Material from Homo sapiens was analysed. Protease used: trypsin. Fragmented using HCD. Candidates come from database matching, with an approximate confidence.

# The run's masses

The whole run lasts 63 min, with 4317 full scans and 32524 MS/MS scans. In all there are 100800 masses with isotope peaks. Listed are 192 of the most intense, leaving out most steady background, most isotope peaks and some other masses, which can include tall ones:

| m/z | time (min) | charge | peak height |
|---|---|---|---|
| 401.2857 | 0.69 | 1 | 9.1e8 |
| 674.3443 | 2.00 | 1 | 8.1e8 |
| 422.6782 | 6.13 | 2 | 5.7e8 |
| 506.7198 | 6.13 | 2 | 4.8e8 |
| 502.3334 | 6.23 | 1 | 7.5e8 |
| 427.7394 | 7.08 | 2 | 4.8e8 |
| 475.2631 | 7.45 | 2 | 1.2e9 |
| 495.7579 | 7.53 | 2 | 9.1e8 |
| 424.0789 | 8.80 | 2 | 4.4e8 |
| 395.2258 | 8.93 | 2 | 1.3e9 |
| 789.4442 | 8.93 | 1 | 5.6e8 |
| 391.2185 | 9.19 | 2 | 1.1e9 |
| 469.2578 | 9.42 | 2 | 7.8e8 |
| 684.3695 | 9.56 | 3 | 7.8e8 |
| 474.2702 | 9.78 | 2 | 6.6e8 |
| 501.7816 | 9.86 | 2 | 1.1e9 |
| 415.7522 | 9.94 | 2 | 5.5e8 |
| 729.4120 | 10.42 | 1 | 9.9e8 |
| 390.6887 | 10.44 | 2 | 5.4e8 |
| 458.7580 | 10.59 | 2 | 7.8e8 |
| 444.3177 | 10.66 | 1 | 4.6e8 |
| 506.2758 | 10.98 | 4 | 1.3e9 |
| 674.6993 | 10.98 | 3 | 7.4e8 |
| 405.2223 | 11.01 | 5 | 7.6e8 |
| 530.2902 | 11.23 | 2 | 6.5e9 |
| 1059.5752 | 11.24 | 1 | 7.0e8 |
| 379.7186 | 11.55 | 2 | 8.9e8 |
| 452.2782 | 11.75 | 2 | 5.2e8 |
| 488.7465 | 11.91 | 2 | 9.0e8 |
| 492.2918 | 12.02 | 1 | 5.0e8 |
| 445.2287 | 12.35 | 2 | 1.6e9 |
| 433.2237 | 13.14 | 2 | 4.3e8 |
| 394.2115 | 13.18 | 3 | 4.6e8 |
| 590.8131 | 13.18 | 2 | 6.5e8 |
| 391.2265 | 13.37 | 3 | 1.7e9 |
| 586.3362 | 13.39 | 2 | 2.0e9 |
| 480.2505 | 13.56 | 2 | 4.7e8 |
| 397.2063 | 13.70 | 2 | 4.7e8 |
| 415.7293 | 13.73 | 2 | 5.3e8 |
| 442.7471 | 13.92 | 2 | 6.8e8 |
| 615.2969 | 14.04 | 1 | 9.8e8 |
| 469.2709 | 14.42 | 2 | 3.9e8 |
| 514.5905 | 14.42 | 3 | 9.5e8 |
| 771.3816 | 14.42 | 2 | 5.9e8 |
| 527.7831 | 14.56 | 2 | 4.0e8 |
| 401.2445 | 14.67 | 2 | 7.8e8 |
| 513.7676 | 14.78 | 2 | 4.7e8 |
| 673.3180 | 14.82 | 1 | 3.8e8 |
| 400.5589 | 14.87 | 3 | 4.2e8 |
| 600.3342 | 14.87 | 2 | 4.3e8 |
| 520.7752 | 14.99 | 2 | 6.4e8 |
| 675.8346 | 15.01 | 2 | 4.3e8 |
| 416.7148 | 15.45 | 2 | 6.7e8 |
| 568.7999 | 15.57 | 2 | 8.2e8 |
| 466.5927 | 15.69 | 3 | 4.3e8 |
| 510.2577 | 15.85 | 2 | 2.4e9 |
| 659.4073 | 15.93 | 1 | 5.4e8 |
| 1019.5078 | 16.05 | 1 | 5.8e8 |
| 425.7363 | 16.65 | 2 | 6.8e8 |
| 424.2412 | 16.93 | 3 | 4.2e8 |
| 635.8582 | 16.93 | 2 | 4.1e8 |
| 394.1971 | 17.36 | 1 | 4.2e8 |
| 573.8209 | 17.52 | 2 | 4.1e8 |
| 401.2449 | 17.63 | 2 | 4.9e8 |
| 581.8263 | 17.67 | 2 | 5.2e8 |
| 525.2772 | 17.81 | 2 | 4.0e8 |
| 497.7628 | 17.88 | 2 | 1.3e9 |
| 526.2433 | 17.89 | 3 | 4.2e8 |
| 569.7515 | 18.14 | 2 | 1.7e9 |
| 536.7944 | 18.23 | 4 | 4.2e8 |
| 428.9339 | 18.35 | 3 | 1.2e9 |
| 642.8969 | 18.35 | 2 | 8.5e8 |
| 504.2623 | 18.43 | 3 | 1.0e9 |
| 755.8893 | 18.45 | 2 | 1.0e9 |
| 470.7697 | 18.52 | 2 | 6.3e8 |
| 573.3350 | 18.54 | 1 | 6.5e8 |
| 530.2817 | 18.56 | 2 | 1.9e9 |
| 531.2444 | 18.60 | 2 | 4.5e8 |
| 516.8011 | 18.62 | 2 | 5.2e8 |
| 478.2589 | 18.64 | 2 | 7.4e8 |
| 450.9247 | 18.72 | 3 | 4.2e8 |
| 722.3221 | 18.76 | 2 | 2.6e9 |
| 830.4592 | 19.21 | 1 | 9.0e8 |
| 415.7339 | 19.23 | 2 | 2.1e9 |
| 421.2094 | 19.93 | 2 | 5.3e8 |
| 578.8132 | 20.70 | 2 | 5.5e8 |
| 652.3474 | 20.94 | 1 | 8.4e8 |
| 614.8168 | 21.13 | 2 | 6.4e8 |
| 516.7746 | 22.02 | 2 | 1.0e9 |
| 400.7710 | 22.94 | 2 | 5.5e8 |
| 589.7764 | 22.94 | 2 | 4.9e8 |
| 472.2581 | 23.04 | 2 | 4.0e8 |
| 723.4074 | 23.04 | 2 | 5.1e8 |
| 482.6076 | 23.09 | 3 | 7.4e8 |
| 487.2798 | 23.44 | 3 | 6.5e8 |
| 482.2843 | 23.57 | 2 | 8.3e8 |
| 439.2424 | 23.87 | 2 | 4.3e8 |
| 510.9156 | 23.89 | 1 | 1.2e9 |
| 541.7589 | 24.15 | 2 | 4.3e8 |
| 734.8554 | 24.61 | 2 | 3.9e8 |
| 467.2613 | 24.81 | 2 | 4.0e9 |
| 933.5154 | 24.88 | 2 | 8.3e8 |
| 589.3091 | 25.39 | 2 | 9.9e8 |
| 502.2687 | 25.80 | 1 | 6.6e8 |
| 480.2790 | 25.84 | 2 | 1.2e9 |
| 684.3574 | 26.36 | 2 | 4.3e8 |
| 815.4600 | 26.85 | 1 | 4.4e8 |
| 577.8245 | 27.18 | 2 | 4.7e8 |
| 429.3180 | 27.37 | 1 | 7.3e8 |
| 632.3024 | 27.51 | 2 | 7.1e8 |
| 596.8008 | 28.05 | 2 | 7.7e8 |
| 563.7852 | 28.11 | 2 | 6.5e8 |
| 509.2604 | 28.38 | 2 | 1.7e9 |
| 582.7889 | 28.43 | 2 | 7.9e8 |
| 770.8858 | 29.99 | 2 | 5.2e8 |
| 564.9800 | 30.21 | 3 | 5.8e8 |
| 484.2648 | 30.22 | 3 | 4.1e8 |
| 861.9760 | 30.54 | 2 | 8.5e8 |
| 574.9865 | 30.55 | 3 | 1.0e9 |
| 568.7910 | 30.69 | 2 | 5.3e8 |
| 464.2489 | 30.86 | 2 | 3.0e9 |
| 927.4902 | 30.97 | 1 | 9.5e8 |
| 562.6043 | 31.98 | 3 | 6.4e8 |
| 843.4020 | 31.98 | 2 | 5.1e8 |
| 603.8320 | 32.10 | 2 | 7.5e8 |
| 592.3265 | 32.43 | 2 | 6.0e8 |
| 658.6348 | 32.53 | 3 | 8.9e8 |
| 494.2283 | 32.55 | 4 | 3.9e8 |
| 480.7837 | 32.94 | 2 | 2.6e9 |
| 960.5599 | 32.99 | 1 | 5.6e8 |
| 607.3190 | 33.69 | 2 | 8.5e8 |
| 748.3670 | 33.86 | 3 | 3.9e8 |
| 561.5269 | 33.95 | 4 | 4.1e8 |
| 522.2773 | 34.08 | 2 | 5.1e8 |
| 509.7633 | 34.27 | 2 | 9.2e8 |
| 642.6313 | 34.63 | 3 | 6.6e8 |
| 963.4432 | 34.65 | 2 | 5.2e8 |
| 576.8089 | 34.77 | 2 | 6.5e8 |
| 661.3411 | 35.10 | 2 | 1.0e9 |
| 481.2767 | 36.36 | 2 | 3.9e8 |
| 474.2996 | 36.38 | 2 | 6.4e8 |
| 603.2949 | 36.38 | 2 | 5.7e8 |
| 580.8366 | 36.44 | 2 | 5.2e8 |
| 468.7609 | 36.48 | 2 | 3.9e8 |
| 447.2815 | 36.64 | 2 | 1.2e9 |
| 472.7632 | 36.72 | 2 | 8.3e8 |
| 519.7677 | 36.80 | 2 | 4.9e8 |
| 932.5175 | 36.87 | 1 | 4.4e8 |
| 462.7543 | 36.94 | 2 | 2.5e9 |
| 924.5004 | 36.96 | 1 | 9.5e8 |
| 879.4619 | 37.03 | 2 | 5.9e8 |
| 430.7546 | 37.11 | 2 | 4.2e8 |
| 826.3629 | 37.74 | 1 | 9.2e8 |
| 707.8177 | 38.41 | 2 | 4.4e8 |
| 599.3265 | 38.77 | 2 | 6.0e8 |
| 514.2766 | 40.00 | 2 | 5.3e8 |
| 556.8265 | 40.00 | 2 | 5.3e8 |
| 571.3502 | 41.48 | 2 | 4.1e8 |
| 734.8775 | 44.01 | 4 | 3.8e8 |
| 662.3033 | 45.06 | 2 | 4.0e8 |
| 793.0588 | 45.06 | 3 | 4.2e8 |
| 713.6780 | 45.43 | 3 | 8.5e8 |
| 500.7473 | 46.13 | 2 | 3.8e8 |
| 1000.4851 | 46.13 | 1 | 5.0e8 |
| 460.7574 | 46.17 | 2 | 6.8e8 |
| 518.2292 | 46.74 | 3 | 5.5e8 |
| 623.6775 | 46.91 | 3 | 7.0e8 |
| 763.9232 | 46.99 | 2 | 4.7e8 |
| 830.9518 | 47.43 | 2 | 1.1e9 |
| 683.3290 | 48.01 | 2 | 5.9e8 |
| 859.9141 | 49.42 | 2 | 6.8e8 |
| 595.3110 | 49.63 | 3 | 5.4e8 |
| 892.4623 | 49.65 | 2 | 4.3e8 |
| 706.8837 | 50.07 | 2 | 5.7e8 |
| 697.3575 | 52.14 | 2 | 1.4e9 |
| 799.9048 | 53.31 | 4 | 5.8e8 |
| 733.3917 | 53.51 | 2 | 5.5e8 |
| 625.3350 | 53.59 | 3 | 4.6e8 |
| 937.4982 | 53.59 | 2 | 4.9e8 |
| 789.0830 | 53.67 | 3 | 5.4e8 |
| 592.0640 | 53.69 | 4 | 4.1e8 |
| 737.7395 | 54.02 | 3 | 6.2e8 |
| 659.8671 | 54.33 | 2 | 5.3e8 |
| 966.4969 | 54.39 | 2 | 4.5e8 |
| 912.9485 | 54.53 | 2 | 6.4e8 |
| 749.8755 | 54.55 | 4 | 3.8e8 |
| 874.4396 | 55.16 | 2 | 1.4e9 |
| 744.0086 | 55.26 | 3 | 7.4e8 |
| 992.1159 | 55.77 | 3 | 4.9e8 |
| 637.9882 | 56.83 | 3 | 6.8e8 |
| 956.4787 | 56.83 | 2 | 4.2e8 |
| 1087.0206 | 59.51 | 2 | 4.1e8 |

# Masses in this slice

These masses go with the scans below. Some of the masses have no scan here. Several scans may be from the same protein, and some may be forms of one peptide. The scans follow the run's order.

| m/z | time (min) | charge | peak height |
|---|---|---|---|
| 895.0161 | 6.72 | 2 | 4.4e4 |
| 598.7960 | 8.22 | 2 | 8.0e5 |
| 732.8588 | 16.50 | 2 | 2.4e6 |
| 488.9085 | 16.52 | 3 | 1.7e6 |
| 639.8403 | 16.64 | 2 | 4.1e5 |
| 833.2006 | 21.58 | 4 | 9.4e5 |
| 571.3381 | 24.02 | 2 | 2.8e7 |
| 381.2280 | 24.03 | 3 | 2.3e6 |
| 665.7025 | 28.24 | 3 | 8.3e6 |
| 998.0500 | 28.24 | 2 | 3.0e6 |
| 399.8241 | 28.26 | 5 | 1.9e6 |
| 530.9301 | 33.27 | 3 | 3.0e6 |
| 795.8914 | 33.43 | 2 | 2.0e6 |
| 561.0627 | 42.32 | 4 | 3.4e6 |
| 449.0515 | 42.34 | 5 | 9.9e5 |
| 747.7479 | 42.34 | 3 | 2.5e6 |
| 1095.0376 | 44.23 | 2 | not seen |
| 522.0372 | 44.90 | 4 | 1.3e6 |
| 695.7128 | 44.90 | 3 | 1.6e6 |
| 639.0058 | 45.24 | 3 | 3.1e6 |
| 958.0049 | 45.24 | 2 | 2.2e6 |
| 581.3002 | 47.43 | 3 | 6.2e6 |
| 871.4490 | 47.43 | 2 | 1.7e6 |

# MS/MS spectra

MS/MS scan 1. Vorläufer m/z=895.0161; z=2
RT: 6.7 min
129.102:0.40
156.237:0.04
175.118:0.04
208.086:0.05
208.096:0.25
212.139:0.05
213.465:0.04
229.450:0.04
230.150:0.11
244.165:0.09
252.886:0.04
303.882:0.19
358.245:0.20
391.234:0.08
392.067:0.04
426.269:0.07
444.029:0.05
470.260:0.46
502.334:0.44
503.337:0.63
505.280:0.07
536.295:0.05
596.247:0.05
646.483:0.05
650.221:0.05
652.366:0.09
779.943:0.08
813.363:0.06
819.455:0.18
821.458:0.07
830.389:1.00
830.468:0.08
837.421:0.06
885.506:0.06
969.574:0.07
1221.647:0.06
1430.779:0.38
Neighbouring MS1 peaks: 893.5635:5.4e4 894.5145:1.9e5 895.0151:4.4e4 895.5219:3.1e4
Interpreted peaks: 819.455 [y8], 1430.779 [y14], 779.943 [y15²⁺], 830.468 [y16²⁺], 230.150 [b2], 358.245 [b3], 969.574 [b9], 821.458 [b16²⁺], 129.102 [y1-H2O], 212.139 [b2-H2O], 885.506 [parent-H2O²⁺]
Match: KTKPLATTQPAKTSTSK isolated at M+1
ID confidence: 90%

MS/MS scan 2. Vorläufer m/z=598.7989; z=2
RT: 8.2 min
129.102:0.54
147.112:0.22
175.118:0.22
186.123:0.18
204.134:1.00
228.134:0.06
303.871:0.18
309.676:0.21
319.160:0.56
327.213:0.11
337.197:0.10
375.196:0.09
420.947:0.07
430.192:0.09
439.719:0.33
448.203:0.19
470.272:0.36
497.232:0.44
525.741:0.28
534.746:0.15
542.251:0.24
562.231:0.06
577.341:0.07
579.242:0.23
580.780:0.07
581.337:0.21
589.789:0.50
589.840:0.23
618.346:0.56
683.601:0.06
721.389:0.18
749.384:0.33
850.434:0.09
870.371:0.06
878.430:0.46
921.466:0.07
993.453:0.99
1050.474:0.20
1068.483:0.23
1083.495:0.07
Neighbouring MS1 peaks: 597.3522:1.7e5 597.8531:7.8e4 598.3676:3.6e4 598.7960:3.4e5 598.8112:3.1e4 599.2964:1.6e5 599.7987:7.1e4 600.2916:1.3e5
Interpreted peaks: 147.112 [y1], 204.134 [y2], 319.160 [y3], 448.203 [y4], 579.242 [y5], 870.371 [y8], 1083.495 [y10], 542.251 [y10²⁺], 327.213 [b3], 618.346 [b6], 309.676 [b6²⁺], 749.384 [b7], 375.196 [b7²⁺], 878.430 [b8], 439.719 [b8²⁺], 993.453 [b9], 497.232 [b9²⁺], 1050.474 [b10], 525.741 [b10²⁺], 129.102 [y1-H2O], 186.123 [y2-H2O], 430.192 [y4-H2O], 721.389 [a7], 850.434 [a8], 589.789 [parent-H2O²⁺]
Match: IGRGPHMEDGK
ID confidence: 90%

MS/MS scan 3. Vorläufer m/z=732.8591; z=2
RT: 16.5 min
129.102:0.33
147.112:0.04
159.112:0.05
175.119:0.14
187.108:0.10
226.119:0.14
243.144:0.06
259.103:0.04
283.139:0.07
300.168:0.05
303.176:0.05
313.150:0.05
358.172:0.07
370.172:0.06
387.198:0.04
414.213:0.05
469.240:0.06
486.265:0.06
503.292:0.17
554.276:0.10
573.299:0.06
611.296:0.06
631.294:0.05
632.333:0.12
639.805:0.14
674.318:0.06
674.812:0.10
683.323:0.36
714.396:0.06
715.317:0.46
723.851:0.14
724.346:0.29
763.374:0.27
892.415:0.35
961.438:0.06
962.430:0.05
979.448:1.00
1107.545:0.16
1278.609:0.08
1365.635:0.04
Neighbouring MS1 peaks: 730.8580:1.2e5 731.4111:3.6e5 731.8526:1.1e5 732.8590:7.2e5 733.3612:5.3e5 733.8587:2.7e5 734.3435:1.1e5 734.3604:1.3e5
Interpreted peaks: 175.119 [y1], 303.176 [y2], 503.292 [y4], 632.333 [y5], 763.374 [y6], 892.415 [y7], 979.448 [y8], 1107.545 [y9], 554.276 [y9²⁺], 611.296 [y10²⁺], 1278.609 [y11], 639.805 [y11²⁺], 1365.635 [y12], 683.323 [y12²⁺], 187.108 [b2], 358.172 [b4], 486.265 [b5], 573.299 [b6], 962.430 [b9], 961.438 [y8-H2O], 631.294 [y11-NH3²⁺], 674.318 [y12-H2O²⁺], 674.812 [y12-NH3²⁺], 226.119 [b3-H2O], 469.240 [b5-NH3], 159.112 [a2], 723.851 [parent-H2O²⁺], 724.346 [parent-NH3²⁺], 243.144 [internal NK], 259.103 [internal SGN], 300.168 [internal GNK], 387.198 [internal SGNK]
Match: VSGNKSEMESLQR
ID confidence: 99%

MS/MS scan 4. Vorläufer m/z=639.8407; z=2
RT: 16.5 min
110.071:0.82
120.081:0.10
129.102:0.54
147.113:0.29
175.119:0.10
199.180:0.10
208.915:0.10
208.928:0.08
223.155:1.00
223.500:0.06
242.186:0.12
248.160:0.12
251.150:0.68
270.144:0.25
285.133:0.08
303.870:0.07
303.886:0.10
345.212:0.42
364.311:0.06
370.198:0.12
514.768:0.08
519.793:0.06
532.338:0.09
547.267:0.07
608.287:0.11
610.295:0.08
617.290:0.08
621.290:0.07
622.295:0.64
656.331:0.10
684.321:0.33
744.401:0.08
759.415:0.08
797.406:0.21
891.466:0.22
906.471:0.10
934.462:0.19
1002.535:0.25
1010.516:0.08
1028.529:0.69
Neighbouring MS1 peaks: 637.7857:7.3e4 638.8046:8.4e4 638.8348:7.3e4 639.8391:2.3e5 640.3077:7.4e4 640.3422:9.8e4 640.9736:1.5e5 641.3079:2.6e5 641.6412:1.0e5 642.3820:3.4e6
Interpreted peaks: 147.113 [y1], 248.160 [y2], 345.212 [y3], 744.401 [y6], 891.466 [y7], 1028.529 [y8], 514.768 [y8²⁺], 251.150 [b2], 797.406 [b6], 934.462 [b7], 129.102 [y1-H2O], 1010.516 [y8-H2O], 370.198 [b3-H2O], 223.155 [a2], 906.471 [a7], 285.133 [internal HF], 547.267 [internal HFVY], 110.071 [H immonium], 120.081 [F immonium]
Match: HIHFVYHPTK
ID confidence: 99%

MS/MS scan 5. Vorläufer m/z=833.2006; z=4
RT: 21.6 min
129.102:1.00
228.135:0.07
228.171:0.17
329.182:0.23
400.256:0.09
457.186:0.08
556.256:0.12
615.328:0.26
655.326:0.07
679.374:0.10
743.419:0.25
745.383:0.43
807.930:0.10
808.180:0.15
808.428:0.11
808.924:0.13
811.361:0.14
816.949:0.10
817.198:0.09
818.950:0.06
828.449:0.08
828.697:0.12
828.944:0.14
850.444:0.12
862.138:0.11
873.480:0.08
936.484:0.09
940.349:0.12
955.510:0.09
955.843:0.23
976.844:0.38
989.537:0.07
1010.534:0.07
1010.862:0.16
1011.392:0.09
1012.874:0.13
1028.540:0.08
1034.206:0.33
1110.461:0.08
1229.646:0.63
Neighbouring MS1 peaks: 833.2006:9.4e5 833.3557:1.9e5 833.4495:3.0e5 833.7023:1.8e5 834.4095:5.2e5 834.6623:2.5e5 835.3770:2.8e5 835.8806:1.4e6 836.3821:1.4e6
Interpreted peaks: 745.383 [y7], 873.480 [y8], 1229.646 [y12], 615.328 [y12²⁺], 679.374 [y13²⁺], 743.419 [y14²⁺], 976.844 [y27³⁺], 1010.534 [y28³⁺], 1034.206 [y29³⁺], 807.930 [y30⁴⁺], 228.171 [b2], 400.256 [b4], 828.449 [parent-NH3⁴⁺], 808.180 [y30⁴⁺ 13C], 808.428 [y30⁴⁺ 13C2], 828.697 [parent-NH3⁴⁺ 13C], 828.944 [parent-NH3⁴⁺ 13C2], 1010.862 [y28³⁺ 13C]
Match: VKATPM(+15.99)PSRPSTTPFIDKKPTSAKPSSTTPR isolated at M+2
ID confidence: 70%
Alternative assignments: VKATPMPSRPSTTP(+15.99)FIDKKPTSAKPSSTTPR isolated at M+2 (5%); VKATP(+15.99)MPSRPSTTPFIDKKPTSAKPSSTTPR isolated at M+2 (5%); VKATPMP(+15.99)SRPSTTPFIDKKPTSAKPSSTTPR isolated at M+2 (5%)
Localization is not certain.

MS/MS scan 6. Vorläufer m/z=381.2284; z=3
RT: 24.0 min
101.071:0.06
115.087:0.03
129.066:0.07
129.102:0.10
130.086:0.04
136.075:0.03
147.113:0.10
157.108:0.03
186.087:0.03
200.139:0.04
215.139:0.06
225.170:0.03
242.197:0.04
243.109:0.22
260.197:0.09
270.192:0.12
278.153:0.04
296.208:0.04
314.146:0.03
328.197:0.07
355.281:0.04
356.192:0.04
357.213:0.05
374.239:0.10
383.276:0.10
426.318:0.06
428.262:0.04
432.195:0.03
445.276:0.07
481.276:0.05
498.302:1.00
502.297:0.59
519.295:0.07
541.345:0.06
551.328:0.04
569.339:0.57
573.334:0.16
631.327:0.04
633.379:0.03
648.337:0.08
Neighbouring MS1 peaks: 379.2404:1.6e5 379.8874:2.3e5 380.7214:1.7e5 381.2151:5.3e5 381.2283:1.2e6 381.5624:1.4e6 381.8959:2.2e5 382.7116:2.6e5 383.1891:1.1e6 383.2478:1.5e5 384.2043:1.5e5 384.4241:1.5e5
Interpreted peaks: 147.113 [y1], 260.197 [y2], 374.239 [y3], 445.276 [y4], 502.297 [y5], 573.334 [y6], 270.192 [b2], 383.276 [b3], 498.302 [b4], 569.339 [b5], 129.102 [y1-H2O], 130.086 [y1-NH3], 357.213 [y3-NH3], 481.276 [b4-NH3], 551.328 [b5-H2O], 242.197 [a2], 355.281 [a3], 541.345 [a5], 101.071 [internal AG-CO], 129.066 [internal AG], 186.087 [internal AN], 243.109 [internal GAN], 314.146 [internal AGAN], 356.192 [internal GANL]
Match: RILDAAGANLK
ID confidence: 99%

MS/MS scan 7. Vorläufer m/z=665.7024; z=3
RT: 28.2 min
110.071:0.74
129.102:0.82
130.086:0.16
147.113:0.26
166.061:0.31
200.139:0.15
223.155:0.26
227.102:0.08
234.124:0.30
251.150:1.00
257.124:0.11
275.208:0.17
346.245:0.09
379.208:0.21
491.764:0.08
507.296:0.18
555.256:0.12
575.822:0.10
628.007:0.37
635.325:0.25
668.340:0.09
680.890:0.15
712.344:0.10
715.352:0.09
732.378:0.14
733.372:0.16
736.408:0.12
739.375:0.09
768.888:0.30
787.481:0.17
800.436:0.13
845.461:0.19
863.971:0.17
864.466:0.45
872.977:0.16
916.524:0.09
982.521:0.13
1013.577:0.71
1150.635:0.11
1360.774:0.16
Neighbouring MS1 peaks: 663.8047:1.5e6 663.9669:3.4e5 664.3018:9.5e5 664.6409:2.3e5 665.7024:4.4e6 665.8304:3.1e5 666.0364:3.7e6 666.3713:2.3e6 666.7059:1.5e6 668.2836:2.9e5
Interpreted peaks: 147.113 [y1], 275.208 [y2], 346.245 [y3], 787.481 [y7], 916.524 [y8], 1013.577 [y9], 507.296 [y9²⁺], 1150.635 [y10], 575.822 [y10²⁺], 1360.774 [y12], 680.890 [y12²⁺], 872.977 [y15²⁺], 628.007 [y16³⁺], 251.150 [b2], 379.208 [b3], 635.325 [b5], 732.378 [b6], 845.461 [b7], 982.521 [b8], 491.764 [b8²⁺], 733.372 [b12²⁺], 768.888 [b13²⁺], 129.102 [y1-H2O], 130.086 [y1-NH3], 736.408 [y13-NH3²⁺], 800.436 [y14-NH3²⁺], 863.971 [y15-H2O²⁺], 864.466 [y15-NH3²⁺], 715.352 [b6-NH3], 223.155 [a2], 200.139 [internal AK], 227.102 [internal PE], 257.124 [internal QQ], 555.256 [internal PEWAA], 668.340 [internal PEWAAL], 110.071 [H immonium]
Match: LHQQQPLHPEWAALAKK
ID confidence: 99%

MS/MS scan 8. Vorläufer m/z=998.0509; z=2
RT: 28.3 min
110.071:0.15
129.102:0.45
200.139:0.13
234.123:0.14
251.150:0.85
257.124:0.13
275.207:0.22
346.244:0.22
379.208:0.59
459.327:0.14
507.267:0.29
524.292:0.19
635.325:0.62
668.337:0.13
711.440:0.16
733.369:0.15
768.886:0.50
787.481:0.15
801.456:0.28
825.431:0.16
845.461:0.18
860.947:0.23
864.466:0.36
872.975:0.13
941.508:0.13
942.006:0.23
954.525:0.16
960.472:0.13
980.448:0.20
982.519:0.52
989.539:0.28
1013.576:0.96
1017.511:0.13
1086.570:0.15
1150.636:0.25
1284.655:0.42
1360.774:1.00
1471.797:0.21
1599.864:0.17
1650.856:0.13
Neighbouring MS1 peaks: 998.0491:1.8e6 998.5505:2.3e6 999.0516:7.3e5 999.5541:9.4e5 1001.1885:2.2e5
Same neutral mass as scan 7, in a different charge state and at about the same time. Shared peaks include scan 7's b13²⁺, y2, y3, y7, y9, y10, y12 and y15²⁺.
Interpreted peaks: 275.207 [y2], 346.244 [y3], 459.327 [y4], 787.481 [y7], 1013.576 [y9], 1150.636 [y10], 1360.774 [y12], 872.975 [y15²⁺], 941.508 [y16²⁺], 251.150 [b2], 379.208 [b3], 507.267 [b4], 635.325 [b5], 845.461 [b7], 982.519 [b8], 733.369 [b12²⁺], 768.886 [b13²⁺], 825.431 [b14²⁺], 860.947 [b15²⁺], 129.102 [y1-H2O], 1471.797 [y13-NH3], 1599.864 [y14-NH3], 864.466 [y15-NH3²⁺], 954.525 [a8], 989.539 [parent-NH3²⁺], 200.139 [internal AK], 257.124 [internal QQ], 668.337 [internal PEWAAL], 110.071 [H immonium], 942.006 [y16²⁺ 13C]
Match: LHQQQPLHPEWAALAKK
ID confidence: 99%

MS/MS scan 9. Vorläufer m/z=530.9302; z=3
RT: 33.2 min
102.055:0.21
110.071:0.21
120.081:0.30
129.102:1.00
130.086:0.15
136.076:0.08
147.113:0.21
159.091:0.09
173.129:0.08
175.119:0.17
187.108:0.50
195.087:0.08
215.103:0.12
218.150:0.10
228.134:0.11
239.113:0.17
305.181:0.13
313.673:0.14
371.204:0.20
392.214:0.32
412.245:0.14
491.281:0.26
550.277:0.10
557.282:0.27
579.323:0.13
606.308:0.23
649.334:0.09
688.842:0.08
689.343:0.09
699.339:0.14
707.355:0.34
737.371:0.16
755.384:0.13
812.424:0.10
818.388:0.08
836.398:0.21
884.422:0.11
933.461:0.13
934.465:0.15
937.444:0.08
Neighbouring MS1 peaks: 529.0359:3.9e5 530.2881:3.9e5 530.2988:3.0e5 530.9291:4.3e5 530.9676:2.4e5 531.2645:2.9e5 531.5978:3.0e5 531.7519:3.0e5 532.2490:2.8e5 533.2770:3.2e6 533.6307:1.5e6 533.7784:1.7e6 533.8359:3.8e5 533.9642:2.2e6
Interpreted peaks: 147.113 [y1], 218.150 [y2], 305.181 [y3], 392.214 [y4], 491.281 [y5], 606.308 [y6], 707.355 [y7], 836.398 [y8], 937.444 [y9], 688.842 [y12²⁺], 215.103 [b2], 371.204 [b3], 557.282 [b4], 755.384 [b6], 884.422 [b7], 129.102 [y1-H2O], 130.086 [y1-NH3], 689.343 [y7-H2O], 818.388 [y8-H2O], 737.371 [b6-H2O], 187.108 [a2], 102.055 [E immonium], 159.091 [W immonium]
Match: DVRWPTETDVSSAK
ID confidence: 99%

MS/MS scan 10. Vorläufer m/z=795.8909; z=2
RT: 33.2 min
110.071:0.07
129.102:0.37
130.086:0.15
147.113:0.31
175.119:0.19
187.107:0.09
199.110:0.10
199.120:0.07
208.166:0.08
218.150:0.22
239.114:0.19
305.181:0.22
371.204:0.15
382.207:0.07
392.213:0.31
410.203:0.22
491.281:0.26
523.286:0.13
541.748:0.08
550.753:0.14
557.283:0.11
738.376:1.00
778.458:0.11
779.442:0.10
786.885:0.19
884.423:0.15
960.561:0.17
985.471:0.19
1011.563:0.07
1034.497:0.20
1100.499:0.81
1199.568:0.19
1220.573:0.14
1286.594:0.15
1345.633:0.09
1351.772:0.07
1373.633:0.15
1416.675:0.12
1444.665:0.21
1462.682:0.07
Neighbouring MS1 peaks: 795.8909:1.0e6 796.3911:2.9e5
Same neutral mass as scan 9, at another charge and at about the same time. Recurring here: that scan's b3, b4, b7, y1, y2, y3, y4 and y5.
Interpreted peaks: 147.113 [y1], 218.150 [y2], 305.181 [y3], 392.213 [y4], 491.281 [y5], 1034.497 [y10], 1220.573 [y11], 738.376 [y13²⁺], 371.204 [b3], 557.283 [b4], 884.423 [b7], 985.471 [b8], 1100.499 [b9], 550.753 [b9²⁺], 1199.568 [b10], 1286.594 [b11], 1373.633 [b12], 1444.665 [b13], 129.102 [y1-H2O], 130.086 [y1-NH3], 541.748 [b9-H2O²⁺], 187.107 [a2], 1345.633 [a12], 1416.675 [a13], 786.885 [parent-H2O²⁺]
Match: DVRWPTETDVSSAK
ID confidence: 99%

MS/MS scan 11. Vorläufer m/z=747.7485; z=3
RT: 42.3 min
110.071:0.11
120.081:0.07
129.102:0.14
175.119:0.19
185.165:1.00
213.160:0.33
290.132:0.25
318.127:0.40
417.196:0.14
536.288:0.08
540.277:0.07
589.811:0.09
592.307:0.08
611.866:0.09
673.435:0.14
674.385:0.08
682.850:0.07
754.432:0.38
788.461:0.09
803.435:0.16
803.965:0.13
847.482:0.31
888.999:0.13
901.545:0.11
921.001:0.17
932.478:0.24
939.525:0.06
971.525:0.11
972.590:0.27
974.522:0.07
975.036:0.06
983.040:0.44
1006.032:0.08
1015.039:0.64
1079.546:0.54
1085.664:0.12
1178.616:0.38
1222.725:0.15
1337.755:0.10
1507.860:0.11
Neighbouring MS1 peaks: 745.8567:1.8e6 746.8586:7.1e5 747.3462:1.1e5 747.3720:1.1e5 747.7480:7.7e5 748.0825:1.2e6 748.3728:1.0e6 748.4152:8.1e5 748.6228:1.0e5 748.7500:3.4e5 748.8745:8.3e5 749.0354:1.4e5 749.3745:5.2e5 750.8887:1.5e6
Interpreted peaks: 175.119 [y1], 673.435 [y5], 788.461 [y6], 901.545 [y7], 972.590 [y8], 1085.664 [y9], 1222.725 [y10], 611.866 [y10²⁺], 1337.755 [y11], 1507.860 [y13], 754.432 [y13²⁺], 803.965 [y14²⁺], 847.482 [y15²⁺], 921.001 [y16²⁺], 971.525 [y17²⁺], 1015.039 [y18²⁺], 213.160 [b2], 888.999 [y16-CH4SO²⁺], 939.525 [y17-CH4SO²⁺], 983.040 [y18-CH4SO²⁺], 1006.032 [y18-H2O²⁺], 185.165 [a2], 110.071 [H immonium]
Match: VISTM(+15.99)SVGIDHLALDEIKKR
ID confidence: 99%
Another precursor seems to contribute: MWVFEETVNGRK/2 at m/z 748.37, with 318.127 [b2], 417.196 [b3], 803.435 [y7], 932.478 [y8], 1079.546 [y9], 1178.616 [y10]

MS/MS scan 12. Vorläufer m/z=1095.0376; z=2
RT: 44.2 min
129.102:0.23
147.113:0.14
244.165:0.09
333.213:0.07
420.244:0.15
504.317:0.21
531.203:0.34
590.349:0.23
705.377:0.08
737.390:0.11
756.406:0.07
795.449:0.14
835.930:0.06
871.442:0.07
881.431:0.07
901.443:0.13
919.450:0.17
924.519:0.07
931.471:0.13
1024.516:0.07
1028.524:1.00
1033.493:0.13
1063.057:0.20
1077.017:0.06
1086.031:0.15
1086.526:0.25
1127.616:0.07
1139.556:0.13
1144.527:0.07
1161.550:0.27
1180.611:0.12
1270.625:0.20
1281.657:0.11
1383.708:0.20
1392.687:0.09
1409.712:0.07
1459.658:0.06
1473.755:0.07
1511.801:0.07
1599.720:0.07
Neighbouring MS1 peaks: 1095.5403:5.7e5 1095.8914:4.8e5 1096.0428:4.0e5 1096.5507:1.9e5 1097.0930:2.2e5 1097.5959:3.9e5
Interpreted peaks: 147.113 [y1], 333.213 [y3], 420.244 [y4], 590.349 [y6], 705.377 [y7], 931.471 [y9], 1028.524 [y10], 1270.625 [y12], 1383.708 [y13], 1511.801 [y14], 756.406 [y14²⁺], 531.203 [b5], 919.450 [b8], 1033.493 [b9], 1161.550 [b10], 1599.720 [b14], 129.102 [y1-H2O], 1139.556 [y11-NH3], 901.443 [b8-H2O], 1144.527 [b10-NH3], 1086.031 [parent-H2O²⁺], 1086.526 [parent-NH3²⁺]
Match: (+42.01)-TGSNEFKLNQPPEDGISSVK
ID confidence: 99%

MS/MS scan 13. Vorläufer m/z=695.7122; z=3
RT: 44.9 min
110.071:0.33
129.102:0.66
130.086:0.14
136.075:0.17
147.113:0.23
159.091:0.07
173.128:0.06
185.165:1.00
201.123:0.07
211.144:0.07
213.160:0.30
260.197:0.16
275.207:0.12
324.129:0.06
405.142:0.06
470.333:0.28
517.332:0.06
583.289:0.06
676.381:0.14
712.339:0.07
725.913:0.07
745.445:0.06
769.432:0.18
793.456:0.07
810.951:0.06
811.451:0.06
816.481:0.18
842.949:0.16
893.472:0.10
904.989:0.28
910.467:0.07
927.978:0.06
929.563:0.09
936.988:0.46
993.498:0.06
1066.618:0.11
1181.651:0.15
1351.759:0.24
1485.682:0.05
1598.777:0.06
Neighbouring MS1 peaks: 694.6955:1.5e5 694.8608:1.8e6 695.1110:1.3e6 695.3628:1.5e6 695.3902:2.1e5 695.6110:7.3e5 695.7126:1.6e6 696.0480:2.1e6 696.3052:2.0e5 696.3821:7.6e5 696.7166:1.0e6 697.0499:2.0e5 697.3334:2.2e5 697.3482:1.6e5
Relative to scan 11, the neutral mass is about 156.11 Da lighter. The peaks in common include scan 11's b2. Shifted by that mass: scan 11's y5 to 517.332 (y4 here), y7 to 745.445 (y6 here), y8 to 816.481 (y7 here), y9 to 929.563 (y8 here), y10 to 1066.618 (y9 here).
Interpreted peaks: 147.113 [y1], 275.207 [y2], 517.332 [y4], 745.445 [y6], 816.481 [y7], 929.563 [y8], 1066.618 [y9], 1181.651 [y10], 1351.759 [y12], 676.381 [y12²⁺], 725.913 [y13²⁺], 769.432 [y14²⁺], 842.949 [y15²⁺], 893.472 [y16²⁺], 936.988 [y17²⁺], 213.160 [b2], 129.102 [y1-H2O], 130.086 [y1-NH3], 810.951 [y15-CH4SO²⁺], 904.989 [y17-CH4SO²⁺], 927.978 [y17-H2O²⁺], 185.165 [a2], 173.128 [internal IS-CO], 201.123 [internal IS], 110.071 [H immonium], 811.451 [y15-CH4SO²⁺ 13C]
Match: VISTM(+15.99)SVGIDHLALDEIKK
ID confidence: 99%

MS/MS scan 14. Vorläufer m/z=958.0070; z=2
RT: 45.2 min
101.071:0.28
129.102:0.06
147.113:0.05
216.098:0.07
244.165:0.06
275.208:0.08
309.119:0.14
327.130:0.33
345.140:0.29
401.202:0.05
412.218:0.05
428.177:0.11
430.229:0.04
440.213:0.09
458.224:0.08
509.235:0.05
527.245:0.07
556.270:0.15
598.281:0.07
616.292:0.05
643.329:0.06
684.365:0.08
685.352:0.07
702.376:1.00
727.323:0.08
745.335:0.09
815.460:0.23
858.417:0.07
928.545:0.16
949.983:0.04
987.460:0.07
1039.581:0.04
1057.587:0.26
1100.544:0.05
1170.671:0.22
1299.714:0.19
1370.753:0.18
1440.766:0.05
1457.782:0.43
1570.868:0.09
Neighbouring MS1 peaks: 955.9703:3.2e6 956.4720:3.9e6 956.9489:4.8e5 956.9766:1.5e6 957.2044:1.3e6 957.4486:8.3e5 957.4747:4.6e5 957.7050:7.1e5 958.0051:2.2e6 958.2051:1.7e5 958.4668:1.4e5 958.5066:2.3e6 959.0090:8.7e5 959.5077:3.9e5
Interpreted peaks: 147.113 [y1], 275.208 [y2], 702.376 [y6], 815.460 [y7], 928.545 [y8], 1057.587 [y9], 1170.671 [y10], 1299.714 [y11], 1370.753 [y12], 1457.782 [y13], 1570.868 [y14], 345.140 [b3], 458.224 [b4], 616.292 [b6], 745.335 [b7], 858.417 [b8], 987.460 [b9], 1100.544 [b10], 129.102 [y1-H2O], 684.365 [y6-H2O], 685.352 [y6-NH3], 1039.581 [y9-H2O], 1440.766 [y13-NH3], 327.130 [b3-H2O], 440.213 [b4-H2O], 527.245 [b5-H2O], 598.281 [b6-H2O], 727.323 [b7-H2O], 430.229 [a4], 216.098 [internal SQ], 401.202 [internal ISAE], 428.177 [internal PTND], 556.270 [internal PTNDK], 101.071 [Q immonium]
Match: ESQISAEIELLPTNDKK
ID confidence: 99%

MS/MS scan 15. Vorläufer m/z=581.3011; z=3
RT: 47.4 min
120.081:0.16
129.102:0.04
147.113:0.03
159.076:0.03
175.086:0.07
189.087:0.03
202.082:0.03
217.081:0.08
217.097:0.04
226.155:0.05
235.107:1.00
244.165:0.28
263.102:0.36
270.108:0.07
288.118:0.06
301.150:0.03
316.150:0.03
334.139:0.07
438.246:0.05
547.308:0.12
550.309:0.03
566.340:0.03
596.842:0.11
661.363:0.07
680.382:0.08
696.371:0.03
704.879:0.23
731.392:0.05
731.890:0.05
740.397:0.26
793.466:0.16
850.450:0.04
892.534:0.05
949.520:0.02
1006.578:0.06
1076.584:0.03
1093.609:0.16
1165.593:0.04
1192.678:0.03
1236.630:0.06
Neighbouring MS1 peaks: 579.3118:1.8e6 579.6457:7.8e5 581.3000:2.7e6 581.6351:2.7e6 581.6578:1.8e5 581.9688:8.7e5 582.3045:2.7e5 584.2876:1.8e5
Interpreted peaks: 147.113 [y1], 244.165 [y2], 438.246 [y4], 566.340 [y5], 680.382 [y6], 793.466 [y7], 892.534 [y8], 1006.578 [y9], 1093.609 [y10], 547.308 [y10²⁺], 1192.678 [y11], 596.842 [y11²⁺], 661.363 [y12²⁺], 704.879 [y13²⁺], 740.397 [y14²⁺], 263.102 [b2], 334.139 [b3], 129.102 [y1-H2O], 226.155 [y2-H2O], 1076.584 [y10-NH3], 696.371 [y13-NH3²⁺], 731.392 [y14-H2O²⁺], 731.890 [y14-NH3²⁺], 235.107 [a2], 159.076 [internal AS], 189.087 [internal SE-CO], 202.082 [internal SN], 217.081 [internal SE], 270.108 [internal ASE-H2O], 288.118 [internal ASE], 301.150 [internal VSN], 316.150 [internal SEV], 120.081 [F immonium]
Match: DFASEVSNVLNKGHPK
ID confidence: 99%

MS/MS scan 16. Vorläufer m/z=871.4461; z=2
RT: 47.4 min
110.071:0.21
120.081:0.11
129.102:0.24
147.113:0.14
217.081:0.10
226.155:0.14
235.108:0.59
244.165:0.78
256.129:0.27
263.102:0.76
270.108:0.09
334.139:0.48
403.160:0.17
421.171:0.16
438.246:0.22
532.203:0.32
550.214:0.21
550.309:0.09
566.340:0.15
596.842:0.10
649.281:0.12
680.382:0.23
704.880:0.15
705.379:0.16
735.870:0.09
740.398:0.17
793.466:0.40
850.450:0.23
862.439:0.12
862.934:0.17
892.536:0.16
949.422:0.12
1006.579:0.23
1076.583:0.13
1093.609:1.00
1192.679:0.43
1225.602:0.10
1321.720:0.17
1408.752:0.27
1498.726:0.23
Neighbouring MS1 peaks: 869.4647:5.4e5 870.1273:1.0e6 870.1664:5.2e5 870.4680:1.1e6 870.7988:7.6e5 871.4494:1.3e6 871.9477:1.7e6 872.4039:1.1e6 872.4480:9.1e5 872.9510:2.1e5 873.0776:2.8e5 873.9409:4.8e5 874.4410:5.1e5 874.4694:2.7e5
The same neutral mass as scan 15, in a different charge state and at about the same time. The peaks in common include that scan's y7, y8, y9, y10, y11, y11²⁺, y13²⁺ and y14²⁺.
Interpreted peaks: 147.113 [y1], 244.165 [y2], 438.246 [y4], 566.340 [y5], 680.382 [y6], 793.466 [y7], 892.536 [y8], 1006.579 [y9], 1093.609 [y10], 1192.679 [y11], 596.842 [y11²⁺], 1321.720 [y12], 1408.752 [y13], 704.880 [y13²⁺], 740.398 [y14²⁺], 263.102 [b2], 334.139 [b3], 421.171 [b4], 550.214 [b5], 649.281 [b6], 949.422 [b9], 1498.726 [b14], 129.102 [y1-H2O], 226.155 [y2-H2O], 1076.583 [y10-NH3], 403.160 [b4-H2O], 532.203 [b5-H2O], 235.108 [a2], 862.439 [parent-H2O²⁺], 862.934 [parent-NH3²⁺], 217.081 [internal SE], 110.071 [H immonium], 120.081 [F immonium], 705.379 [y13²⁺ 13C]
Match: DFASEVSNVLNKGHPK
ID confidence: 99%

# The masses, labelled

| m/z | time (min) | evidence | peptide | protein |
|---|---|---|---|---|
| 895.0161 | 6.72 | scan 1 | KTKPLATTQPAKTSTSK isolated at M+1 | MAP4 |
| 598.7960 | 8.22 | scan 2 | IGRGPHMEDGK | RPL3L |
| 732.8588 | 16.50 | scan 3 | VSGNKSEMESLQR | ARHGAP35 |
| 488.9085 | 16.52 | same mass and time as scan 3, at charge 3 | VSGNKSEMESLQR | ARHGAP35 |
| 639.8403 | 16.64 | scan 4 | HIHFVYHPTK | ARHGAP35 |
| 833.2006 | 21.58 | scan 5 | VKATPM(+15.99)PSRPSTTPFIDKKPTSAKPSSTTPR isolated at M+2 (site uncertain) | MAP4 |
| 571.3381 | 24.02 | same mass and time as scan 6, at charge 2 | RILDAAGANLK | GRHPR |
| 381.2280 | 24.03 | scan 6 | RILDAAGANLK | GRHPR |
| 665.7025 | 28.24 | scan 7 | LHQQQPLHPEWAALAKK | MMUT |
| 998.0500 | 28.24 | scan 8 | LHQQQPLHPEWAALAKK | MMUT |
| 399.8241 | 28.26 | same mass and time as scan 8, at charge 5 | LHQQQPLHPEWAALAKK | MMUT |
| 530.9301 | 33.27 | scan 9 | DVRWPTETDVSSAK | MAP4 |
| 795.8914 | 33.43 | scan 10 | DVRWPTETDVSSAK | MAP4 |
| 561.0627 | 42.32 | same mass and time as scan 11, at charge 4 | VISTM(+15.99)SVGIDHLALDEIKKR | GRHPR |
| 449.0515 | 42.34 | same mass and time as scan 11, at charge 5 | VISTM(+15.99)SVGIDHLALDEIKKR | GRHPR |
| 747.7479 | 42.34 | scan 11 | VISTM(+15.99)SVGIDHLALDEIKKR | GRHPR |
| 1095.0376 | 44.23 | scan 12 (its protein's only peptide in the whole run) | (+42.01)-TGSNEFKLNQPPEDGISSVK | BUB3 (rests on one peptide) |
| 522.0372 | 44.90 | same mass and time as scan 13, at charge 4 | VISTM(+15.99)SVGIDHLALDEIKK | GRHPR |
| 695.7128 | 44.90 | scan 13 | VISTM(+15.99)SVGIDHLALDEIKK | GRHPR |
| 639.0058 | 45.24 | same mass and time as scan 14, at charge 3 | ESQISAEIELLPTNDKK | AP2M1 |
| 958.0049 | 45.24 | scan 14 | ESQISAEIELLPTNDKK | AP2M1 |
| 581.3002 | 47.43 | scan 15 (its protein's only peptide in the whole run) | DFASEVSNVLNKGHPK | STAM (rests on one peptide) |
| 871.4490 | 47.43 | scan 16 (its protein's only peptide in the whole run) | DFASEVSNVLNKGHPK | STAM (rests on one peptide) |

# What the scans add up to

- Scans 1, 5, 9 and 10: 3 peptides of Microtubule-associated protein 4 (MAP4, P27816). These scans cover residues 319-332, 700-716 and 889-919 of its 1152 residues.
- Scans 3 and 4: 2 peptides of Rho GTPase-activating protein 35 (ARHGAP35, Q9NRY4). These scans cover residues 547-556 and 1285-1297 of its 1499 residues.
- Scans 6, 11 and 13: 3 peptides of Glyoxylate reductase/hydroxypyruvate reductase (GRHPR, Q9UBQ7). These scans cover residues 66-96 of its 328 residues.